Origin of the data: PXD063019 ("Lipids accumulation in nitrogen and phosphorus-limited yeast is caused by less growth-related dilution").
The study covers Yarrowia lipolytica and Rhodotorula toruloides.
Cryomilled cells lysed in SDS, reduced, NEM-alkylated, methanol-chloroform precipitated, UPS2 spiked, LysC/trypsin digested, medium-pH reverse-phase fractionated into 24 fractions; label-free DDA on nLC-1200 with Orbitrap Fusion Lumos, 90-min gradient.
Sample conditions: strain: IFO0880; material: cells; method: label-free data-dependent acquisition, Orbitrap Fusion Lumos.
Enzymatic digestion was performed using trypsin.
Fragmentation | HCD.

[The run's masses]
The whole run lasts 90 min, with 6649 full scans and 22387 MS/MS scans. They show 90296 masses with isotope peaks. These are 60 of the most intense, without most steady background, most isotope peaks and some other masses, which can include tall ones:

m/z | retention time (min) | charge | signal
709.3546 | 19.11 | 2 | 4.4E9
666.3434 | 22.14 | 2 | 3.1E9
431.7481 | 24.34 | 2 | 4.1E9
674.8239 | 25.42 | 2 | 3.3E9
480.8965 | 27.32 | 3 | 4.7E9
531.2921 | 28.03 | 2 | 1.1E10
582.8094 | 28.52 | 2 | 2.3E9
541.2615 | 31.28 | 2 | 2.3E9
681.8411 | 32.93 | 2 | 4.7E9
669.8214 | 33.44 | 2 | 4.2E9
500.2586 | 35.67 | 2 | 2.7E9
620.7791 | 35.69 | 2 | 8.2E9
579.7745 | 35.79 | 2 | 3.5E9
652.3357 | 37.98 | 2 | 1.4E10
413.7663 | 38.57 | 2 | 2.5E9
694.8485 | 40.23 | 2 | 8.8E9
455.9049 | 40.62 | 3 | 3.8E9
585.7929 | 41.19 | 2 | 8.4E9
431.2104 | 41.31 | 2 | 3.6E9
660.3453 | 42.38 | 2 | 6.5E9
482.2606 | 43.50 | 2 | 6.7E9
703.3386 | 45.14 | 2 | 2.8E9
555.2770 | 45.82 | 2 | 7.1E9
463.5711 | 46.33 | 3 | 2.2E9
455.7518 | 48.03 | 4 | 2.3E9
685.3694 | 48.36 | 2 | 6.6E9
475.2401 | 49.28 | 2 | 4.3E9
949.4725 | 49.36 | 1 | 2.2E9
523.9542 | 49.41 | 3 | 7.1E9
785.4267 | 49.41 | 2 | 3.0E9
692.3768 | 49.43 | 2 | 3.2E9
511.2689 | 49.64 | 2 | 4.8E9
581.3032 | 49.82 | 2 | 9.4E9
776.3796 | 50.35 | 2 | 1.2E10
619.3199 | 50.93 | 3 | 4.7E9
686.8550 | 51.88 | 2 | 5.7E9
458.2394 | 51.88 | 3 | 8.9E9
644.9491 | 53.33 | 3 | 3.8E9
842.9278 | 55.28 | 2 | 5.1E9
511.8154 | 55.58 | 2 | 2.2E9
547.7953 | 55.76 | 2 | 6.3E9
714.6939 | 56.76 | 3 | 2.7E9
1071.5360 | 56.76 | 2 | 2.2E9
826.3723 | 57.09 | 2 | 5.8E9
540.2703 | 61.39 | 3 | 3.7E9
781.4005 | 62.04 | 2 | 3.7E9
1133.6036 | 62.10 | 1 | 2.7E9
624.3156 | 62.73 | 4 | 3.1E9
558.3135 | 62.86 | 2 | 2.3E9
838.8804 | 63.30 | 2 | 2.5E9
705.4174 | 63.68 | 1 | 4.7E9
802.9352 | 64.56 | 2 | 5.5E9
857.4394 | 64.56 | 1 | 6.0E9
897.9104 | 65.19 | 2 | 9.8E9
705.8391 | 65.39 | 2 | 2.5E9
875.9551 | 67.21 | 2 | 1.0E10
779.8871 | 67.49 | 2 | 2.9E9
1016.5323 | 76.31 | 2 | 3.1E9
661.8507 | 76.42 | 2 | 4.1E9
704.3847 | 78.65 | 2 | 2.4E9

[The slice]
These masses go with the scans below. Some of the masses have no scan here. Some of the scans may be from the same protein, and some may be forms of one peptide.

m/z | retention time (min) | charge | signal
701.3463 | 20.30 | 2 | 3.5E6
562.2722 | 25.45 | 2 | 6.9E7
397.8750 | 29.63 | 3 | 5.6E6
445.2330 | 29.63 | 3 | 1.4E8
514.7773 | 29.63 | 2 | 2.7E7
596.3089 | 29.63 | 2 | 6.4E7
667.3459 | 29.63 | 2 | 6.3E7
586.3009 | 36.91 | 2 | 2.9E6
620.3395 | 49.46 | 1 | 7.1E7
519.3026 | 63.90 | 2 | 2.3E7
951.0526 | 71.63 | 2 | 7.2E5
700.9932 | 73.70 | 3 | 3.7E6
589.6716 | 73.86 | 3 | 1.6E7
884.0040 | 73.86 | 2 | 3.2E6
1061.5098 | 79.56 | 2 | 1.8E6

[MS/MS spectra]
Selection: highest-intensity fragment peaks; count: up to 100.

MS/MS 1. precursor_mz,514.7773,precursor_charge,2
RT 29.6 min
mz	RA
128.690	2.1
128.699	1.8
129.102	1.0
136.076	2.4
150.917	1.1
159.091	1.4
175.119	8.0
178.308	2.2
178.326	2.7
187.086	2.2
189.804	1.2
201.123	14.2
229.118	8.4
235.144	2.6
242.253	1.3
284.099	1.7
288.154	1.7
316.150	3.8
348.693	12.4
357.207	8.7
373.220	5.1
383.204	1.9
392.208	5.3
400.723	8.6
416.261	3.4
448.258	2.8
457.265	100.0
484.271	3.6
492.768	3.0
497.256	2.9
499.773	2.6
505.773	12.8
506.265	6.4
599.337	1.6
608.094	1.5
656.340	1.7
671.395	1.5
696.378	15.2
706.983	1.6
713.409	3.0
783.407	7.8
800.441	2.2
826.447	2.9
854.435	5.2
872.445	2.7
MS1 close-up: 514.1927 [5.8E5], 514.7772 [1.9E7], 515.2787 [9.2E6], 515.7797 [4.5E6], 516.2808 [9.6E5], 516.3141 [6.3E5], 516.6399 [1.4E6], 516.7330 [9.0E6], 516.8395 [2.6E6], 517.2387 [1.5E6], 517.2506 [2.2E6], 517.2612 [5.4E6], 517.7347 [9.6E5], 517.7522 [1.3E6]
Candidate: DLSPSRPTR
ID confidence: 98%
Protein: VLRF1 domain-containing protein (FGENESH: predicted gene_16.80, A0A0K3CQB2)
Fragment matches:
| m/z | ion |
|---|---|
| 175.119 | y1 |
| 373.220 | y3 |
| 713.409 | y6 |
| 357.207 | y6++ |
| 800.441 | y7 |
| 400.723 | y7++ |
| 457.265 | y8++ |
| 229.118 | b2 |
| 316.150 | b3 |
| 656.340 | b6 |
| 854.435 | b8 |
| 696.378 | y6-NH3 |
| 348.693 | y6-NH3++ |
| 783.407 | y7-NH3 |
| 392.208 | y7-NH3++ |
| 448.258 | y8-H2O++ |
| 201.123 | a2 |
| 288.154 | a3 |
| 826.447 | a8 |
| 505.773 | precursor-H2O++ |
| 506.265 | precursor-NH3++ |

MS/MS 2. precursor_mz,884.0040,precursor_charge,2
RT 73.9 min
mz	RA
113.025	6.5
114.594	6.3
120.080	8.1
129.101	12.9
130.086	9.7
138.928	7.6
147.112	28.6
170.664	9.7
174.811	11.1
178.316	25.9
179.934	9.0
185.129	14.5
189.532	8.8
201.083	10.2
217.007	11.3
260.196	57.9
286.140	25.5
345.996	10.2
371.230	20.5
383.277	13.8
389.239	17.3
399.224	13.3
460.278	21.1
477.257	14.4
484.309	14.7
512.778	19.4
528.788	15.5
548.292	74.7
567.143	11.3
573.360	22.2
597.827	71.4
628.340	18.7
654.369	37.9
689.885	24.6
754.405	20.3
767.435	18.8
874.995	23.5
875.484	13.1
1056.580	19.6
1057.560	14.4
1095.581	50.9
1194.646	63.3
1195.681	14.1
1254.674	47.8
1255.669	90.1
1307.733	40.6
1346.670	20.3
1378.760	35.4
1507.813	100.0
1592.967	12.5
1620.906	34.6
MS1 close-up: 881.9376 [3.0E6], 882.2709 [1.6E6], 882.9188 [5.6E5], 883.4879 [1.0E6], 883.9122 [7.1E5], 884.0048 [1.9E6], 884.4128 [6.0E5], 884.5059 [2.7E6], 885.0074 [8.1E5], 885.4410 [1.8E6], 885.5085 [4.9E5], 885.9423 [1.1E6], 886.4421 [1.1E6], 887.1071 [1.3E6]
Candidate: RLLPSAEEGAAVLAELK
ID confidence: 99%
Protein: VLRF1 domain-containing protein (FGENESH: predicted gene_16.80, A0A0K3CQB2)
Fragment matches:
| m/z | ion |
|---|---|
| 147.112 | y1 |
| 260.196 | y2 |
| 389.239 | y3 |
| 460.278 | y4 |
| 573.360 | y5 |
| 383.277 | b3 |
| 767.435 | b7 |
| 477.257 | b9++ |
| 512.778 | b10++ |
| 1095.581 | b11 |
| 548.292 | b11++ |
| 1194.646 | b12 |
| 597.827 | b12++ |
| 1307.733 | b13 |
| 654.369 | b13++ |
| 1378.760 | b14 |
| 689.885 | b14++ |
| 1507.813 | b15 |
| 754.405 | b15++ |
| 1620.906 | b16 |
| 129.101 | y1-H2O |
| 130.086 | y1-NH3 |
| 371.230 | y3-H2O |
| 874.995 | precursor-H2O++ |
| 875.484 | precursor-NH3++ |
| 185.129 | int(LA) |

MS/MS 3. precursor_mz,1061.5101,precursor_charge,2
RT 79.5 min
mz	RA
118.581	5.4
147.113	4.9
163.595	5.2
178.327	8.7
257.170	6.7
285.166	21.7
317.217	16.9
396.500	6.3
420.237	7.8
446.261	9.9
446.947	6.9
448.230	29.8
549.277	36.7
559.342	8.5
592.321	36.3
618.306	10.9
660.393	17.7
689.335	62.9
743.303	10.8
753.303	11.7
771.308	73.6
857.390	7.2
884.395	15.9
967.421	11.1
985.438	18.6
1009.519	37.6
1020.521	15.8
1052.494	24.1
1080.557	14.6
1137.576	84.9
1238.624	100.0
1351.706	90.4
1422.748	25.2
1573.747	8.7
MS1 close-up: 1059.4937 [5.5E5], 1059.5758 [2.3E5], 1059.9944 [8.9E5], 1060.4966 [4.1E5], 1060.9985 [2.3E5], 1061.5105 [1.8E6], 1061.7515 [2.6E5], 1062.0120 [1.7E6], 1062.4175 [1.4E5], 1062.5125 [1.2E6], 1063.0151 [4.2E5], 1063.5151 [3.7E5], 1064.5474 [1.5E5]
Candidate: RGAYTC[Trioxidation]ALTGASFDTLEGLK
ID confidence: 90%
Protein: VLRF1 domain-containing protein (FGENESH: predicted gene_16.80, A0A0K3CQB2)
Fragment matches:
| m/z | ion |
|---|---|
| 147.113 | y1 |
| 317.217 | y3 |
| 446.261 | y4 |
| 559.342 | y5 |
| 660.393 | y6 |
| 1009.519 | y9 |
| 1080.557 | y10 |
| 1137.576 | y11 |
| 1238.624 | y12 |
| 1351.706 | y13 |
| 1422.748 | y14 |
| 1573.747 | y15 |
| 285.166 | b3 |
| 448.230 | b4 |
| 549.277 | b5 |
| 771.308 | b7 |
| 884.395 | b8 |
| 985.438 | b9 |
| 753.303 | b7-H2O |
| 967.421 | b9-H2O |
| 257.170 | a3 |
| 420.237 | a4 |
| 1052.494 | precursor-H2O++ |

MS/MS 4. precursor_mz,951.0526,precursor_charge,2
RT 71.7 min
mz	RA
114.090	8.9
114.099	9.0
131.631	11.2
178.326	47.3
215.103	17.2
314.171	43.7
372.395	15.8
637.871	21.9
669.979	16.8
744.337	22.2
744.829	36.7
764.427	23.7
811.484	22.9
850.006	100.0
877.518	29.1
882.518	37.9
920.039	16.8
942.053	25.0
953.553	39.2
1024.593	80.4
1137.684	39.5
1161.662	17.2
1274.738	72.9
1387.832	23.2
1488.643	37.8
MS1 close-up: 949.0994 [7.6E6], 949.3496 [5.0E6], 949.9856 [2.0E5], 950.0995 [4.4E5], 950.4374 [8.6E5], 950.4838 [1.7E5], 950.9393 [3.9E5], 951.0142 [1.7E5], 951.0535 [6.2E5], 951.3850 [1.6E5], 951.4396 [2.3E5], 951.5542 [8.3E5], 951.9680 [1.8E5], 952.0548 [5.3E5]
Candidate: TTPTLLHLAAAAGQPALVR
ID confidence: 99%
Protein: VLRF1 domain-containing protein (FGENESH: predicted gene_16.80, A0A0K3CQB2)
Fragment matches:
| m/z | ion |
|---|---|
| 811.484 | y8 |
| 882.518 | y9 |
| 953.553 | y10 |
| 1024.593 | y11 |
| 1137.684 | y12 |
| 1274.738 | y13 |
| 637.871 | y13++ |
| 1387.832 | y14 |
| 850.006 | y17++ |
| 764.427 | b7 |
| 877.518 | b8 |
| 1161.662 | b12 |
| 942.053 | precursor-H2O++ |

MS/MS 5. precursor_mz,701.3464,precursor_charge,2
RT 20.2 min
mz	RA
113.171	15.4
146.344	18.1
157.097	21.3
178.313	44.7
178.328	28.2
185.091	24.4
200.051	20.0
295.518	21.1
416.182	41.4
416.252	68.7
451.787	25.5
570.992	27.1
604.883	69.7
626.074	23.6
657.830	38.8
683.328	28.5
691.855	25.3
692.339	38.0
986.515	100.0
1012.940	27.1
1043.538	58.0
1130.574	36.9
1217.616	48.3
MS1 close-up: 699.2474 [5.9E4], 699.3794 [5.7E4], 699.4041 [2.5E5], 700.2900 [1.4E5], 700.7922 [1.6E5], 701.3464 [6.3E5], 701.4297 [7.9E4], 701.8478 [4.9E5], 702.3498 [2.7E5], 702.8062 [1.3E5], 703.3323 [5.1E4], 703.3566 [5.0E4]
Candidate: SPSSGPTSPSTPATK
ID confidence: 90%
Protein: BCAS3 WD40 domain-containing protein (AAT19DRAFT_11498, A0A2S9ZWX9)
Fragment matches:
| m/z | ion |
|---|---|
| 416.252 | y4 |
| 986.515 | y10 |
| 1043.538 | y11 |
| 1130.574 | y12 |
| 1217.616 | y13 |
| 657.830 | y14++ |
| 185.091 | b2 |
| 416.182 | b5 |
| 157.097 | a2 |
| 692.339 | precursor-H2O++ |

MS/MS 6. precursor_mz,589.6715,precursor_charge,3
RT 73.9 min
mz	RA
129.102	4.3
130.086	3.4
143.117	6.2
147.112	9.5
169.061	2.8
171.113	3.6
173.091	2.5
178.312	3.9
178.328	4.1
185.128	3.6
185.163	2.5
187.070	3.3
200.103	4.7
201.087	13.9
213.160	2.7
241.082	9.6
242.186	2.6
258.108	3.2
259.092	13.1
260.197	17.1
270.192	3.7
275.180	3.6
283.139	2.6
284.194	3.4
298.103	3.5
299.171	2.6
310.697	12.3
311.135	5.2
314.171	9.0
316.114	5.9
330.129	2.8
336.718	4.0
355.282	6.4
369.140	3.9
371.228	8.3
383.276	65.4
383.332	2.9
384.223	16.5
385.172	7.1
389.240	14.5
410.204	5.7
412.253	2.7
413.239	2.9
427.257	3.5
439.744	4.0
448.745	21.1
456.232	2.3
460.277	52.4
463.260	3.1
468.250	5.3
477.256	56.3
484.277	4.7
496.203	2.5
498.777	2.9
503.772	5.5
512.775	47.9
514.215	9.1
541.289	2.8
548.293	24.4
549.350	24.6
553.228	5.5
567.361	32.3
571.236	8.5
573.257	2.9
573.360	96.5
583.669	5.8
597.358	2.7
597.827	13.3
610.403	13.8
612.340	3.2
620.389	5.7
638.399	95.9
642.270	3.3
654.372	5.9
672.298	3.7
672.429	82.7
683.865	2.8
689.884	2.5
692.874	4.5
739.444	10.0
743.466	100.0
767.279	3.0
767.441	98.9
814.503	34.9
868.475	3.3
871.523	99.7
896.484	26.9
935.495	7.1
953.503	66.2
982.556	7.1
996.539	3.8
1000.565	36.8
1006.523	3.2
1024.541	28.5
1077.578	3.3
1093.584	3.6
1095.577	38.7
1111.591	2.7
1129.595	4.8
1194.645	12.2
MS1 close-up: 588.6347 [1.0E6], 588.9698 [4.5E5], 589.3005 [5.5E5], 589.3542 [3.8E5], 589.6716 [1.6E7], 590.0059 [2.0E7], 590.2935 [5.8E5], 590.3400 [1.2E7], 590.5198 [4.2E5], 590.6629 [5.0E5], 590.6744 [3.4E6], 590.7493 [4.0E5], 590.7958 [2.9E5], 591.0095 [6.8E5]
Same neutral mass as scan 2, at another charge and at about the same time. The peaks in common include scan 2's b12++, b13++, b14++, y1, y2, y3, y4 and y5.
Candidate: RLLPSAEEGAAVLAELK
ID confidence: 99%
Protein: VLRF1 domain-containing protein (FGENESH: predicted gene_16.80, A0A0K3CQB2)
Fragment matches:
| m/z | ion |
|---|---|
| 147.112 | y1 |
| 260.197 | y2 |
| 389.240 | y3 |
| 460.277 | y4 |
| 573.360 | y5 |
| 672.429 | y6 |
| 336.718 | y6++ |
| 743.466 | y7 |
| 814.503 | y8 |
| 871.523 | y9 |
| 1000.565 | y10 |
| 692.874 | y14++ |
| 270.192 | b2 |
| 383.276 | b3 |
| 567.361 | b5 |
| 638.399 | b6 |
| 767.441 | b7 |
| 384.223 | b7++ |
| 896.484 | b8 |
| 448.745 | b8++ |
| 953.503 | b9 |
| 477.256 | b9++ |
| 1024.541 | b10 |
| 512.775 | b10++ |
| 1095.577 | b11 |
| 548.293 | b11++ |
| 1194.645 | b12 |
| 597.827 | b12++ |
| 654.372 | b13++ |
| 689.884 | b14++ |
| 129.102 | y1-H2O |
| 130.086 | y1-NH3 |
| 242.186 | y2-H2O |
| 371.228 | y3-H2O |
| 427.257 | y9-H2O++ |
| 982.556 | y10-H2O |
| 1111.591 | y11-H2O |
| 683.865 | y14-H2O++ |
| 549.350 | b5-H2O |
| 275.180 | b5-H2O++ |
| 620.389 | b6-H2O |
| 310.697 | b6-H2O++ |
| 439.744 | b8-H2O++ |
| 935.495 | b9-H2O |
| 468.250 | b9-H2O++ |
| 1006.523 | b10-H2O |
| 503.772 | b10-H2O++ |
| 1077.578 | b11-H2O |
| 355.282 | a3 |
| 610.403 | a6 |
| 739.444 | a7 |
| 583.669 | precursor-H2O+++ |
| 143.117 | int(AV-CO) |
| 169.061 | int(EG-H2O) |
| 171.113 | int(AV) |
| 173.091 | int(AE-CO) |
| 185.128 | int(LA) |
| 185.163 | int(VL-CO) |
| 187.070 | int(EG) |
| 200.103 | int(GAA) |
| 201.087 | int(AE) |
| 213.160 | int(VL) |
| 241.082 | int(EE-H2O) |
| 258.108 | int(EGA) |
| 259.092 | int(EE) |
| 284.194 | int(AVL) |
| 298.103 | int(EEG-H2O) |
| 299.171 | int(GAAV) |
| 314.171 | int(LAE) |
| 316.114 | int(EEG) |
| 330.129 | int(AEE) |
| 385.172 | int(PSAE) |
| 413.239 | int(VLAE) |
| 514.215 | int(PSAEE) |
| 571.236 | int(PSAEEG) |

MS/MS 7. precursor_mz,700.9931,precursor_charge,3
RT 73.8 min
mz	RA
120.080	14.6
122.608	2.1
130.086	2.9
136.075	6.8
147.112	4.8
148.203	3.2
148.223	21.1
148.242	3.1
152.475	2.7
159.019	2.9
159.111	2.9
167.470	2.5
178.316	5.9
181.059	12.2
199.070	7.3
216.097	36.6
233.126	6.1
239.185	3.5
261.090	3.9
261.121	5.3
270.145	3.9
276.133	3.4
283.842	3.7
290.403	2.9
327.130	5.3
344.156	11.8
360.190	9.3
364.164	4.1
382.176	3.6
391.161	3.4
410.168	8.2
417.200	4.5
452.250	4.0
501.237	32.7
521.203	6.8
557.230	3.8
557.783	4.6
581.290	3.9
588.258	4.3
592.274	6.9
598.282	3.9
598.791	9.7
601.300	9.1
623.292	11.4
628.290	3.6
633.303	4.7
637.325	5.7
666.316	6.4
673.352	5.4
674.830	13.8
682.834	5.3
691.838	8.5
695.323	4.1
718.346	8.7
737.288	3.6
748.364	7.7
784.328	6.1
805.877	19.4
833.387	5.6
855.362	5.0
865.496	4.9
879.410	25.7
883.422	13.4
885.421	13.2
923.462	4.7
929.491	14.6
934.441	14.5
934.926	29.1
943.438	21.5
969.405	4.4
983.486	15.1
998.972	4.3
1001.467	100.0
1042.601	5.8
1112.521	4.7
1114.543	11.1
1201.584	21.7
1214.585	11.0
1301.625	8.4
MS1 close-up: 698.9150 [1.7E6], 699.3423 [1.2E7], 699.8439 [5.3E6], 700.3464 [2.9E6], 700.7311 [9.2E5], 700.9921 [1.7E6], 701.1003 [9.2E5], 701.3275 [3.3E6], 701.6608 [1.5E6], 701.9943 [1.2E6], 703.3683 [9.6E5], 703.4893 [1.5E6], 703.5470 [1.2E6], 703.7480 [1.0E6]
Candidate: SQQFDFFSLPADHEAYAK
ID confidence: 99%
Protein: BCAS3 WD40 domain-containing protein (AAT19DRAFT_11498, A0A2S9ZWX9)
Fragment matches:
| m/z | ion |
|---|---|
| 147.112 | y1 |
| 452.250 | y4 |
| 581.290 | y5 |
| 718.346 | y6 |
| 833.387 | y7 |
| 1001.467 | y9 |
| 501.237 | y9++ |
| 1114.543 | y10 |
| 557.783 | y10++ |
| 1201.584 | y11 |
| 601.300 | y11++ |
| 674.830 | y12++ |
| 748.364 | y13++ |
| 805.877 | y14++ |
| 879.410 | y15++ |
| 943.438 | y16++ |
| 216.097 | b2 |
| 344.156 | b3 |
| 130.086 | y1-NH3 |
| 666.316 | y12-NH3++ |
| 934.441 | y16-H2O++ |
| 934.926 | y16-NH3++ |
| 199.070 | b2-NH3 |
| 327.130 | b3-NH3 |
| 969.405 | b8-H2O |
| 695.323 | precursor-NH3+++ |
| 276.133 | int(QF) |
| 364.164 | int(FFS-H2O) |
| 382.176 | int(FFS) |
| 391.161 | int(QFD) |
| 410.168 | int(FDF) |
| 120.080 | imm. F |
| 136.075 | imm. Y |

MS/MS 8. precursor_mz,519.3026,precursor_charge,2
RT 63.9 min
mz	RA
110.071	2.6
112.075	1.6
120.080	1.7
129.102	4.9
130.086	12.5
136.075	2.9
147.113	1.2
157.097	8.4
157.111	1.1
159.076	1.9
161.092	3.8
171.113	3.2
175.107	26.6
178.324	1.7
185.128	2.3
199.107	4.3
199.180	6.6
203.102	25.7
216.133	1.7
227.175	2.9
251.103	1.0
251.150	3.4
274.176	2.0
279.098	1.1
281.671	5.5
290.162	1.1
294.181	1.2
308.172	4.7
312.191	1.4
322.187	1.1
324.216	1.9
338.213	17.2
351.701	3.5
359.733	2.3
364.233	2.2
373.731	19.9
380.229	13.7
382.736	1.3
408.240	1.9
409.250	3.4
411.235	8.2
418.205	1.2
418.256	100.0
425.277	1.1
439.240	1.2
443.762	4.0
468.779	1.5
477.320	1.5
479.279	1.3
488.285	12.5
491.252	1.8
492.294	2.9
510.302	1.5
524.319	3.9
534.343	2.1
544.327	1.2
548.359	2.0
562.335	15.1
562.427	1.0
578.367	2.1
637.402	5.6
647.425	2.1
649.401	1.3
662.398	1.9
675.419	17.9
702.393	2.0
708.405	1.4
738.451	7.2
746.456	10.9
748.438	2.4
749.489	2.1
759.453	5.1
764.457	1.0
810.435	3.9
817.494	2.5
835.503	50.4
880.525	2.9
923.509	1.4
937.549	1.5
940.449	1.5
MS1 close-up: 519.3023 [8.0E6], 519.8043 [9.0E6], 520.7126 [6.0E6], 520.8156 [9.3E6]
Compared with scan 4, this peptide measures about 863.50 Da lighter. Shifted by that mass, divided by the ion's charge: scan 4's y11 to 161.092 (y2 here), y12 to 274.176 (y3 here), y13 to 411.235 (y4 here), y14 to 524.319 (y5 here), y17++ to 418.256 (y8++ here).
Candidate: TTPTLLHLAA
ID confidence: 99%
Protein: VLRF1 domain-containing protein (FGENESH: predicted gene_16.80, A0A0K3CQB2)
Fragment matches:
| m/z | ion |
|---|---|
| 161.092 | y2 |
| 274.176 | y3 |
| 411.235 | y4 |
| 524.319 | y5 |
| 637.402 | y6 |
| 738.451 | y7 |
| 835.503 | y8 |
| 418.256 | y8++ |
| 468.779 | y9++ |
| 203.102 | b2 |
| 817.494 | y8-H2O |
| 409.250 | y8-H2O++ |
| 175.107 | a2 |
| 510.302 | precursor-H2O++ |
| 171.113 | int(TP-CO) |
| 185.128 | int(LA) |
| 199.107 | int(TP) |
| 199.180 | int(LL-CO) |
| 227.175 | int(LL) |
| 251.150 | int(LH) |
| 294.181 | int(PTL-H2O) |
| 312.191 | int(PTL) |
| 322.187 | int(HLA) |
| 364.233 | int(LLH) |
| 425.277 | int(PTLL) |
| 477.320 | int(LLHL) |
| 562.335 | int(PTLLH) |
| 675.419 | int(PTLLHL) |
| 110.071 | imm. H |

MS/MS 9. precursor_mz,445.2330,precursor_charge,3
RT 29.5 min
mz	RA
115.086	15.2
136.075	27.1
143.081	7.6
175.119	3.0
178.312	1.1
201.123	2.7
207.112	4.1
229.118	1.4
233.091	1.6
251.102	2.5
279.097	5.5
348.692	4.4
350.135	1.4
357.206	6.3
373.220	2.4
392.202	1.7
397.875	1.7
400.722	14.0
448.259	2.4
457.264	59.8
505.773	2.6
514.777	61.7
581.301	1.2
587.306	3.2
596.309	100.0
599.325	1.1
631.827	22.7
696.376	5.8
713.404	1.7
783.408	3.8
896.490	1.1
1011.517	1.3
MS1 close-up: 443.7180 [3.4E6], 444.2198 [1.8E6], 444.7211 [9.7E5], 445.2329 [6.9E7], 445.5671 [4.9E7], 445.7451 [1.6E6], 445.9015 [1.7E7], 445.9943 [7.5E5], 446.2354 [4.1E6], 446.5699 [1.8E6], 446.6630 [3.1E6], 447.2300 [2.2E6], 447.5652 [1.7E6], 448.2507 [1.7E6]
Against scan 1, this peptide measures about 305.14 Da heavier. The two peak together, so the shorter may have broken off the longer in the ion source. Shared peaks include scan 1's y1, y3, y6, y6++, y7++ and y8++.
Candidate: AAYDLSPSRPTR
ID confidence: 99%
Protein: VLRF1 domain-containing protein (FGENESH: predicted gene_16.80, A0A0K3CQB2)
Fragment matches:
| m/z | ion |
|---|---|
| 175.119 | y1 |
| 373.220 | y3 |
| 713.404 | y6 |
| 357.206 | y6++ |
| 400.722 | y7++ |
| 457.264 | y8++ |
| 514.777 | y9++ |
| 596.309 | y10++ |
| 397.875 | y10+++ |
| 631.827 | y11++ |
| 143.081 | b2 |
| 599.325 | y5-NH3 |
| 696.376 | y6-NH3 |
| 348.692 | y6-NH3++ |
| 783.408 | y7-NH3 |
| 896.490 | y8-NH3 |
| 448.259 | y8-H2O++ |
| 1011.517 | y9-NH3 |
| 505.773 | y9-H2O++ |
| 587.306 | y10-H2O++ |
| 115.086 | a2 |
| 201.123 | int(LS) |
| 229.118 | int(DL) |
| 251.102 | int(YD-CO) |
| 279.097 | int(YD) |
| 350.135 | int(AYD) |
| 136.075 | imm. Y |

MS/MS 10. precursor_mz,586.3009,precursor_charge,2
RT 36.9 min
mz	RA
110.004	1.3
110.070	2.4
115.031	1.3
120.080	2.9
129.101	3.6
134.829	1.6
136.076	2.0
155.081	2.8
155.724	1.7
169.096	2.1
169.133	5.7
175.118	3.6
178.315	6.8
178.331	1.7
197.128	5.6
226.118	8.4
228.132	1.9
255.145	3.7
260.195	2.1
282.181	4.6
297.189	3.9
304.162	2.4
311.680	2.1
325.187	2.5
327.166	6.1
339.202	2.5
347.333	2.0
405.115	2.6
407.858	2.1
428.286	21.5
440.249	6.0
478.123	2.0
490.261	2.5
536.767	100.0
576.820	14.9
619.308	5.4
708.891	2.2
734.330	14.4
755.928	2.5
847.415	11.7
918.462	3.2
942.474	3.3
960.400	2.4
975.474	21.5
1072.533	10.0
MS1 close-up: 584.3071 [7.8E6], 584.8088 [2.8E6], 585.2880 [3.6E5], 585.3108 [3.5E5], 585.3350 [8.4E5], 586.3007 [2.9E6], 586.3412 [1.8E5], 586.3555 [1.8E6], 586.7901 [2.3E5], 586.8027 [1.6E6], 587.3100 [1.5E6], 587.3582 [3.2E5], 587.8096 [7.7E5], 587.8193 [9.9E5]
Candidate: VPGALDESVER
ID confidence: 99%
Protein: VLRF1 domain-containing protein (FGENESH: predicted gene_16.80, A0A0K3CQB2)
Fragment matches:
| m/z | ion |
|---|---|
| 175.118 | y1 |
| 304.162 | y2 |
| 490.261 | y4 |
| 619.308 | y5 |
| 734.330 | y6 |
| 847.415 | y7 |
| 918.462 | y8 |
| 975.474 | y9 |
| 1072.533 | y10 |
| 536.767 | y10++ |
| 197.128 | b2 |
| 325.187 | b4 |
| 169.133 | a2 |
| 297.189 | a4 |
| 155.081 | int(PG) |
| 226.118 | int(PGA) |
| 339.202 | int(PGAL) |

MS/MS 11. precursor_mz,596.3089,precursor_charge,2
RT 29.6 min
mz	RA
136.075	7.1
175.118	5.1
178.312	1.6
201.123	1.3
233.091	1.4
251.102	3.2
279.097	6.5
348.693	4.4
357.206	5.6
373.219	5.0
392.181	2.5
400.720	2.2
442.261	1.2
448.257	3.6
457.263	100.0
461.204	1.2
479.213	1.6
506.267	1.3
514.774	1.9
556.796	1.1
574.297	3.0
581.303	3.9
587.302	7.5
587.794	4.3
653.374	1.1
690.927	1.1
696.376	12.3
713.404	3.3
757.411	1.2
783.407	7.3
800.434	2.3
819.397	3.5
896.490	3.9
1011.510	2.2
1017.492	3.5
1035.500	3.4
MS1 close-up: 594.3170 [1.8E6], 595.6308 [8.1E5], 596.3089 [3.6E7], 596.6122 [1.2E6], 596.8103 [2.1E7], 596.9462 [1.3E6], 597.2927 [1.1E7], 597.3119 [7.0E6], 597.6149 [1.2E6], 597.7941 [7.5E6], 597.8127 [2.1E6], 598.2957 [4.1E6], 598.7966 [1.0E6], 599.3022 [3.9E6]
Against scan 9, this peptide measures about 142.07 Da lighter. The two peak together, so the shorter may have broken off the longer in the ion source. Recurring here: scan 9's y1, y3, y6, y6++, y7++, y8++ and y9++.
Candidate: YDLSPSRPTR
ID confidence: 99%
Protein: VLRF1 domain-containing protein (FGENESH: predicted gene_16.80, A0A0K3CQB2)
Fragment matches:
| m/z | ion |
|---|---|
| 175.118 | y1 |
| 373.219 | y3 |
| 713.404 | y6 |
| 357.206 | y6++ |
| 800.434 | y7 |
| 400.720 | y7++ |
| 457.263 | y8++ |
| 514.774 | y9++ |
| 279.097 | b2 |
| 392.181 | b3 |
| 479.213 | b4 |
| 819.397 | b7 |
| 1017.492 | b9 |
| 696.376 | y6-NH3 |
| 348.693 | y6-NH3++ |
| 783.407 | y7-NH3 |
| 896.490 | y8-NH3 |
| 448.257 | y8-H2O++ |
| 1011.510 | y9-NH3 |
| 506.267 | y9-NH3++ |
| 461.204 | b4-H2O |
| 251.102 | a2 |
| 587.302 | precursor-H2O++ |
| 587.794 | precursor-NH3++ |
| 201.123 | int(LS) |
| 136.075 | imm. Y |

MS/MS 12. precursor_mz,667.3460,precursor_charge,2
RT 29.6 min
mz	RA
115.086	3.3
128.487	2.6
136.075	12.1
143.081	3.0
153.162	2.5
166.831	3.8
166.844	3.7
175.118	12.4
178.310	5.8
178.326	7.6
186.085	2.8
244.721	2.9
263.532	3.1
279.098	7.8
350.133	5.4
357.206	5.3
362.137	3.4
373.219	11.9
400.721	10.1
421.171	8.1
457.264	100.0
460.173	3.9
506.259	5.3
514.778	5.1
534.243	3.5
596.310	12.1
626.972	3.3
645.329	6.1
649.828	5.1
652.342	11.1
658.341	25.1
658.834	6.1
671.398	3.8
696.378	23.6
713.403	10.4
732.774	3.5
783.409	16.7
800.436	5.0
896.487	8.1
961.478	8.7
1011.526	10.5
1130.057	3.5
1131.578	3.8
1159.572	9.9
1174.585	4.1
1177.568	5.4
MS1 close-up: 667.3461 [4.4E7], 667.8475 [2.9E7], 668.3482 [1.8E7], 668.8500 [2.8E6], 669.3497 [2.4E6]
The same neutral mass as scan 9, in a different charge state and at about the same time. Shared peaks include that scan's y1, y3, y6, y6++, y7++, y8++, y9++ and y10++.
Candidate: AAYDLSPSRPTR
ID confidence: 99%
Protein: VLRF1 domain-containing protein (FGENESH: predicted gene_16.80, A0A0K3CQB2)
Fragment matches:
| m/z | ion |
|---|---|
| 175.118 | y1 |
| 373.219 | y3 |
| 713.403 | y6 |
| 357.206 | y6++ |
| 800.436 | y7 |
| 400.721 | y7++ |
| 457.264 | y8++ |
| 514.778 | y9++ |
| 596.310 | y10++ |
| 143.081 | b2 |
| 421.171 | b4 |
| 961.478 | b9 |
| 1159.572 | b11 |
| 696.378 | y6-NH3 |
| 783.409 | y7-NH3 |
| 896.487 | y8-NH3 |
| 1011.526 | y9-NH3 |
| 506.259 | y9-NH3++ |
| 1174.585 | y10-NH3 |
| 115.086 | a2 |
| 1131.578 | a11 |
| 658.341 | precursor-H2O++ |
| 658.834 | precursor-NH3++ |
| 279.098 | int(YD) |
| 350.133 | int(AYD) |
| 136.075 | imm. Y |

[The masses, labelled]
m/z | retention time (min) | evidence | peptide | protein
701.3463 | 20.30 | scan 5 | SPSSGPTSPSTPATK | BCAS3 WD40 domain-containing protein (A0A2S9ZWX9)
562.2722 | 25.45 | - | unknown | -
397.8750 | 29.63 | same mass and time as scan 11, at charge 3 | YDLSPSRPTR | VLRF1 domain-containing protein (A0A0K3CQB2)
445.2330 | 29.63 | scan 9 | AAYDLSPSRPTR | VLRF1 domain-containing protein (A0A0K3CQB2)
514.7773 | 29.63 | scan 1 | DLSPSRPTR | VLRF1 domain-containing protein (A0A0K3CQB2)
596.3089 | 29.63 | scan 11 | YDLSPSRPTR | VLRF1 domain-containing protein (A0A0K3CQB2)
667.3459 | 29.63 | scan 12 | AAYDLSPSRPTR | VLRF1 domain-containing protein (A0A0K3CQB2)
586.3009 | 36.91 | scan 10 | VPGALDESVER | VLRF1 domain-containing protein (A0A0K3CQB2)
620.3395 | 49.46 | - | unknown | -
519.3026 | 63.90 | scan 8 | TTPTLLHLAA | VLRF1 domain-containing protein (A0A0K3CQB2)
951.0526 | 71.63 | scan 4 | TTPTLLHLAAAAGQPALVR | VLRF1 domain-containing protein (A0A0K3CQB2)
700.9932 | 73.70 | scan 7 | SQQFDFFSLPADHEAYAK | BCAS3 WD40 domain-containing protein (A0A2S9ZWX9)
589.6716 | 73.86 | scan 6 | RLLPSAEEGAAVLAELK | VLRF1 domain-containing protein (A0A0K3CQB2)
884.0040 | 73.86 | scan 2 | RLLPSAEEGAAVLAELK | VLRF1 domain-containing protein (A0A0K3CQB2)
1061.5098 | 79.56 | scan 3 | RGAYTC[Trioxidation]ALTGASFDTLEGLK | VLRF1 domain-containing protein (A0A0K3CQB2)

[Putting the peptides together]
- Scans 1, 2, 3, 4, 6, 8, 9, 10, 11 and 12: 8 peptides of VLRF1 domain-containing protein (FGENESH: predicted gene_16.80, A0A0K3CQB2). These scans cover residues 62-81, 213-229, 511-529, 551-562 and 584-594 of its 694 residues.
- Scans 5 and 7: 2 peptides of BCAS3 WD40 domain-containing protein (AAT19DRAFT_11498, A0A2S9ZWX9). These scans cover residues 58-72 and 846-863 of its 1234 residues.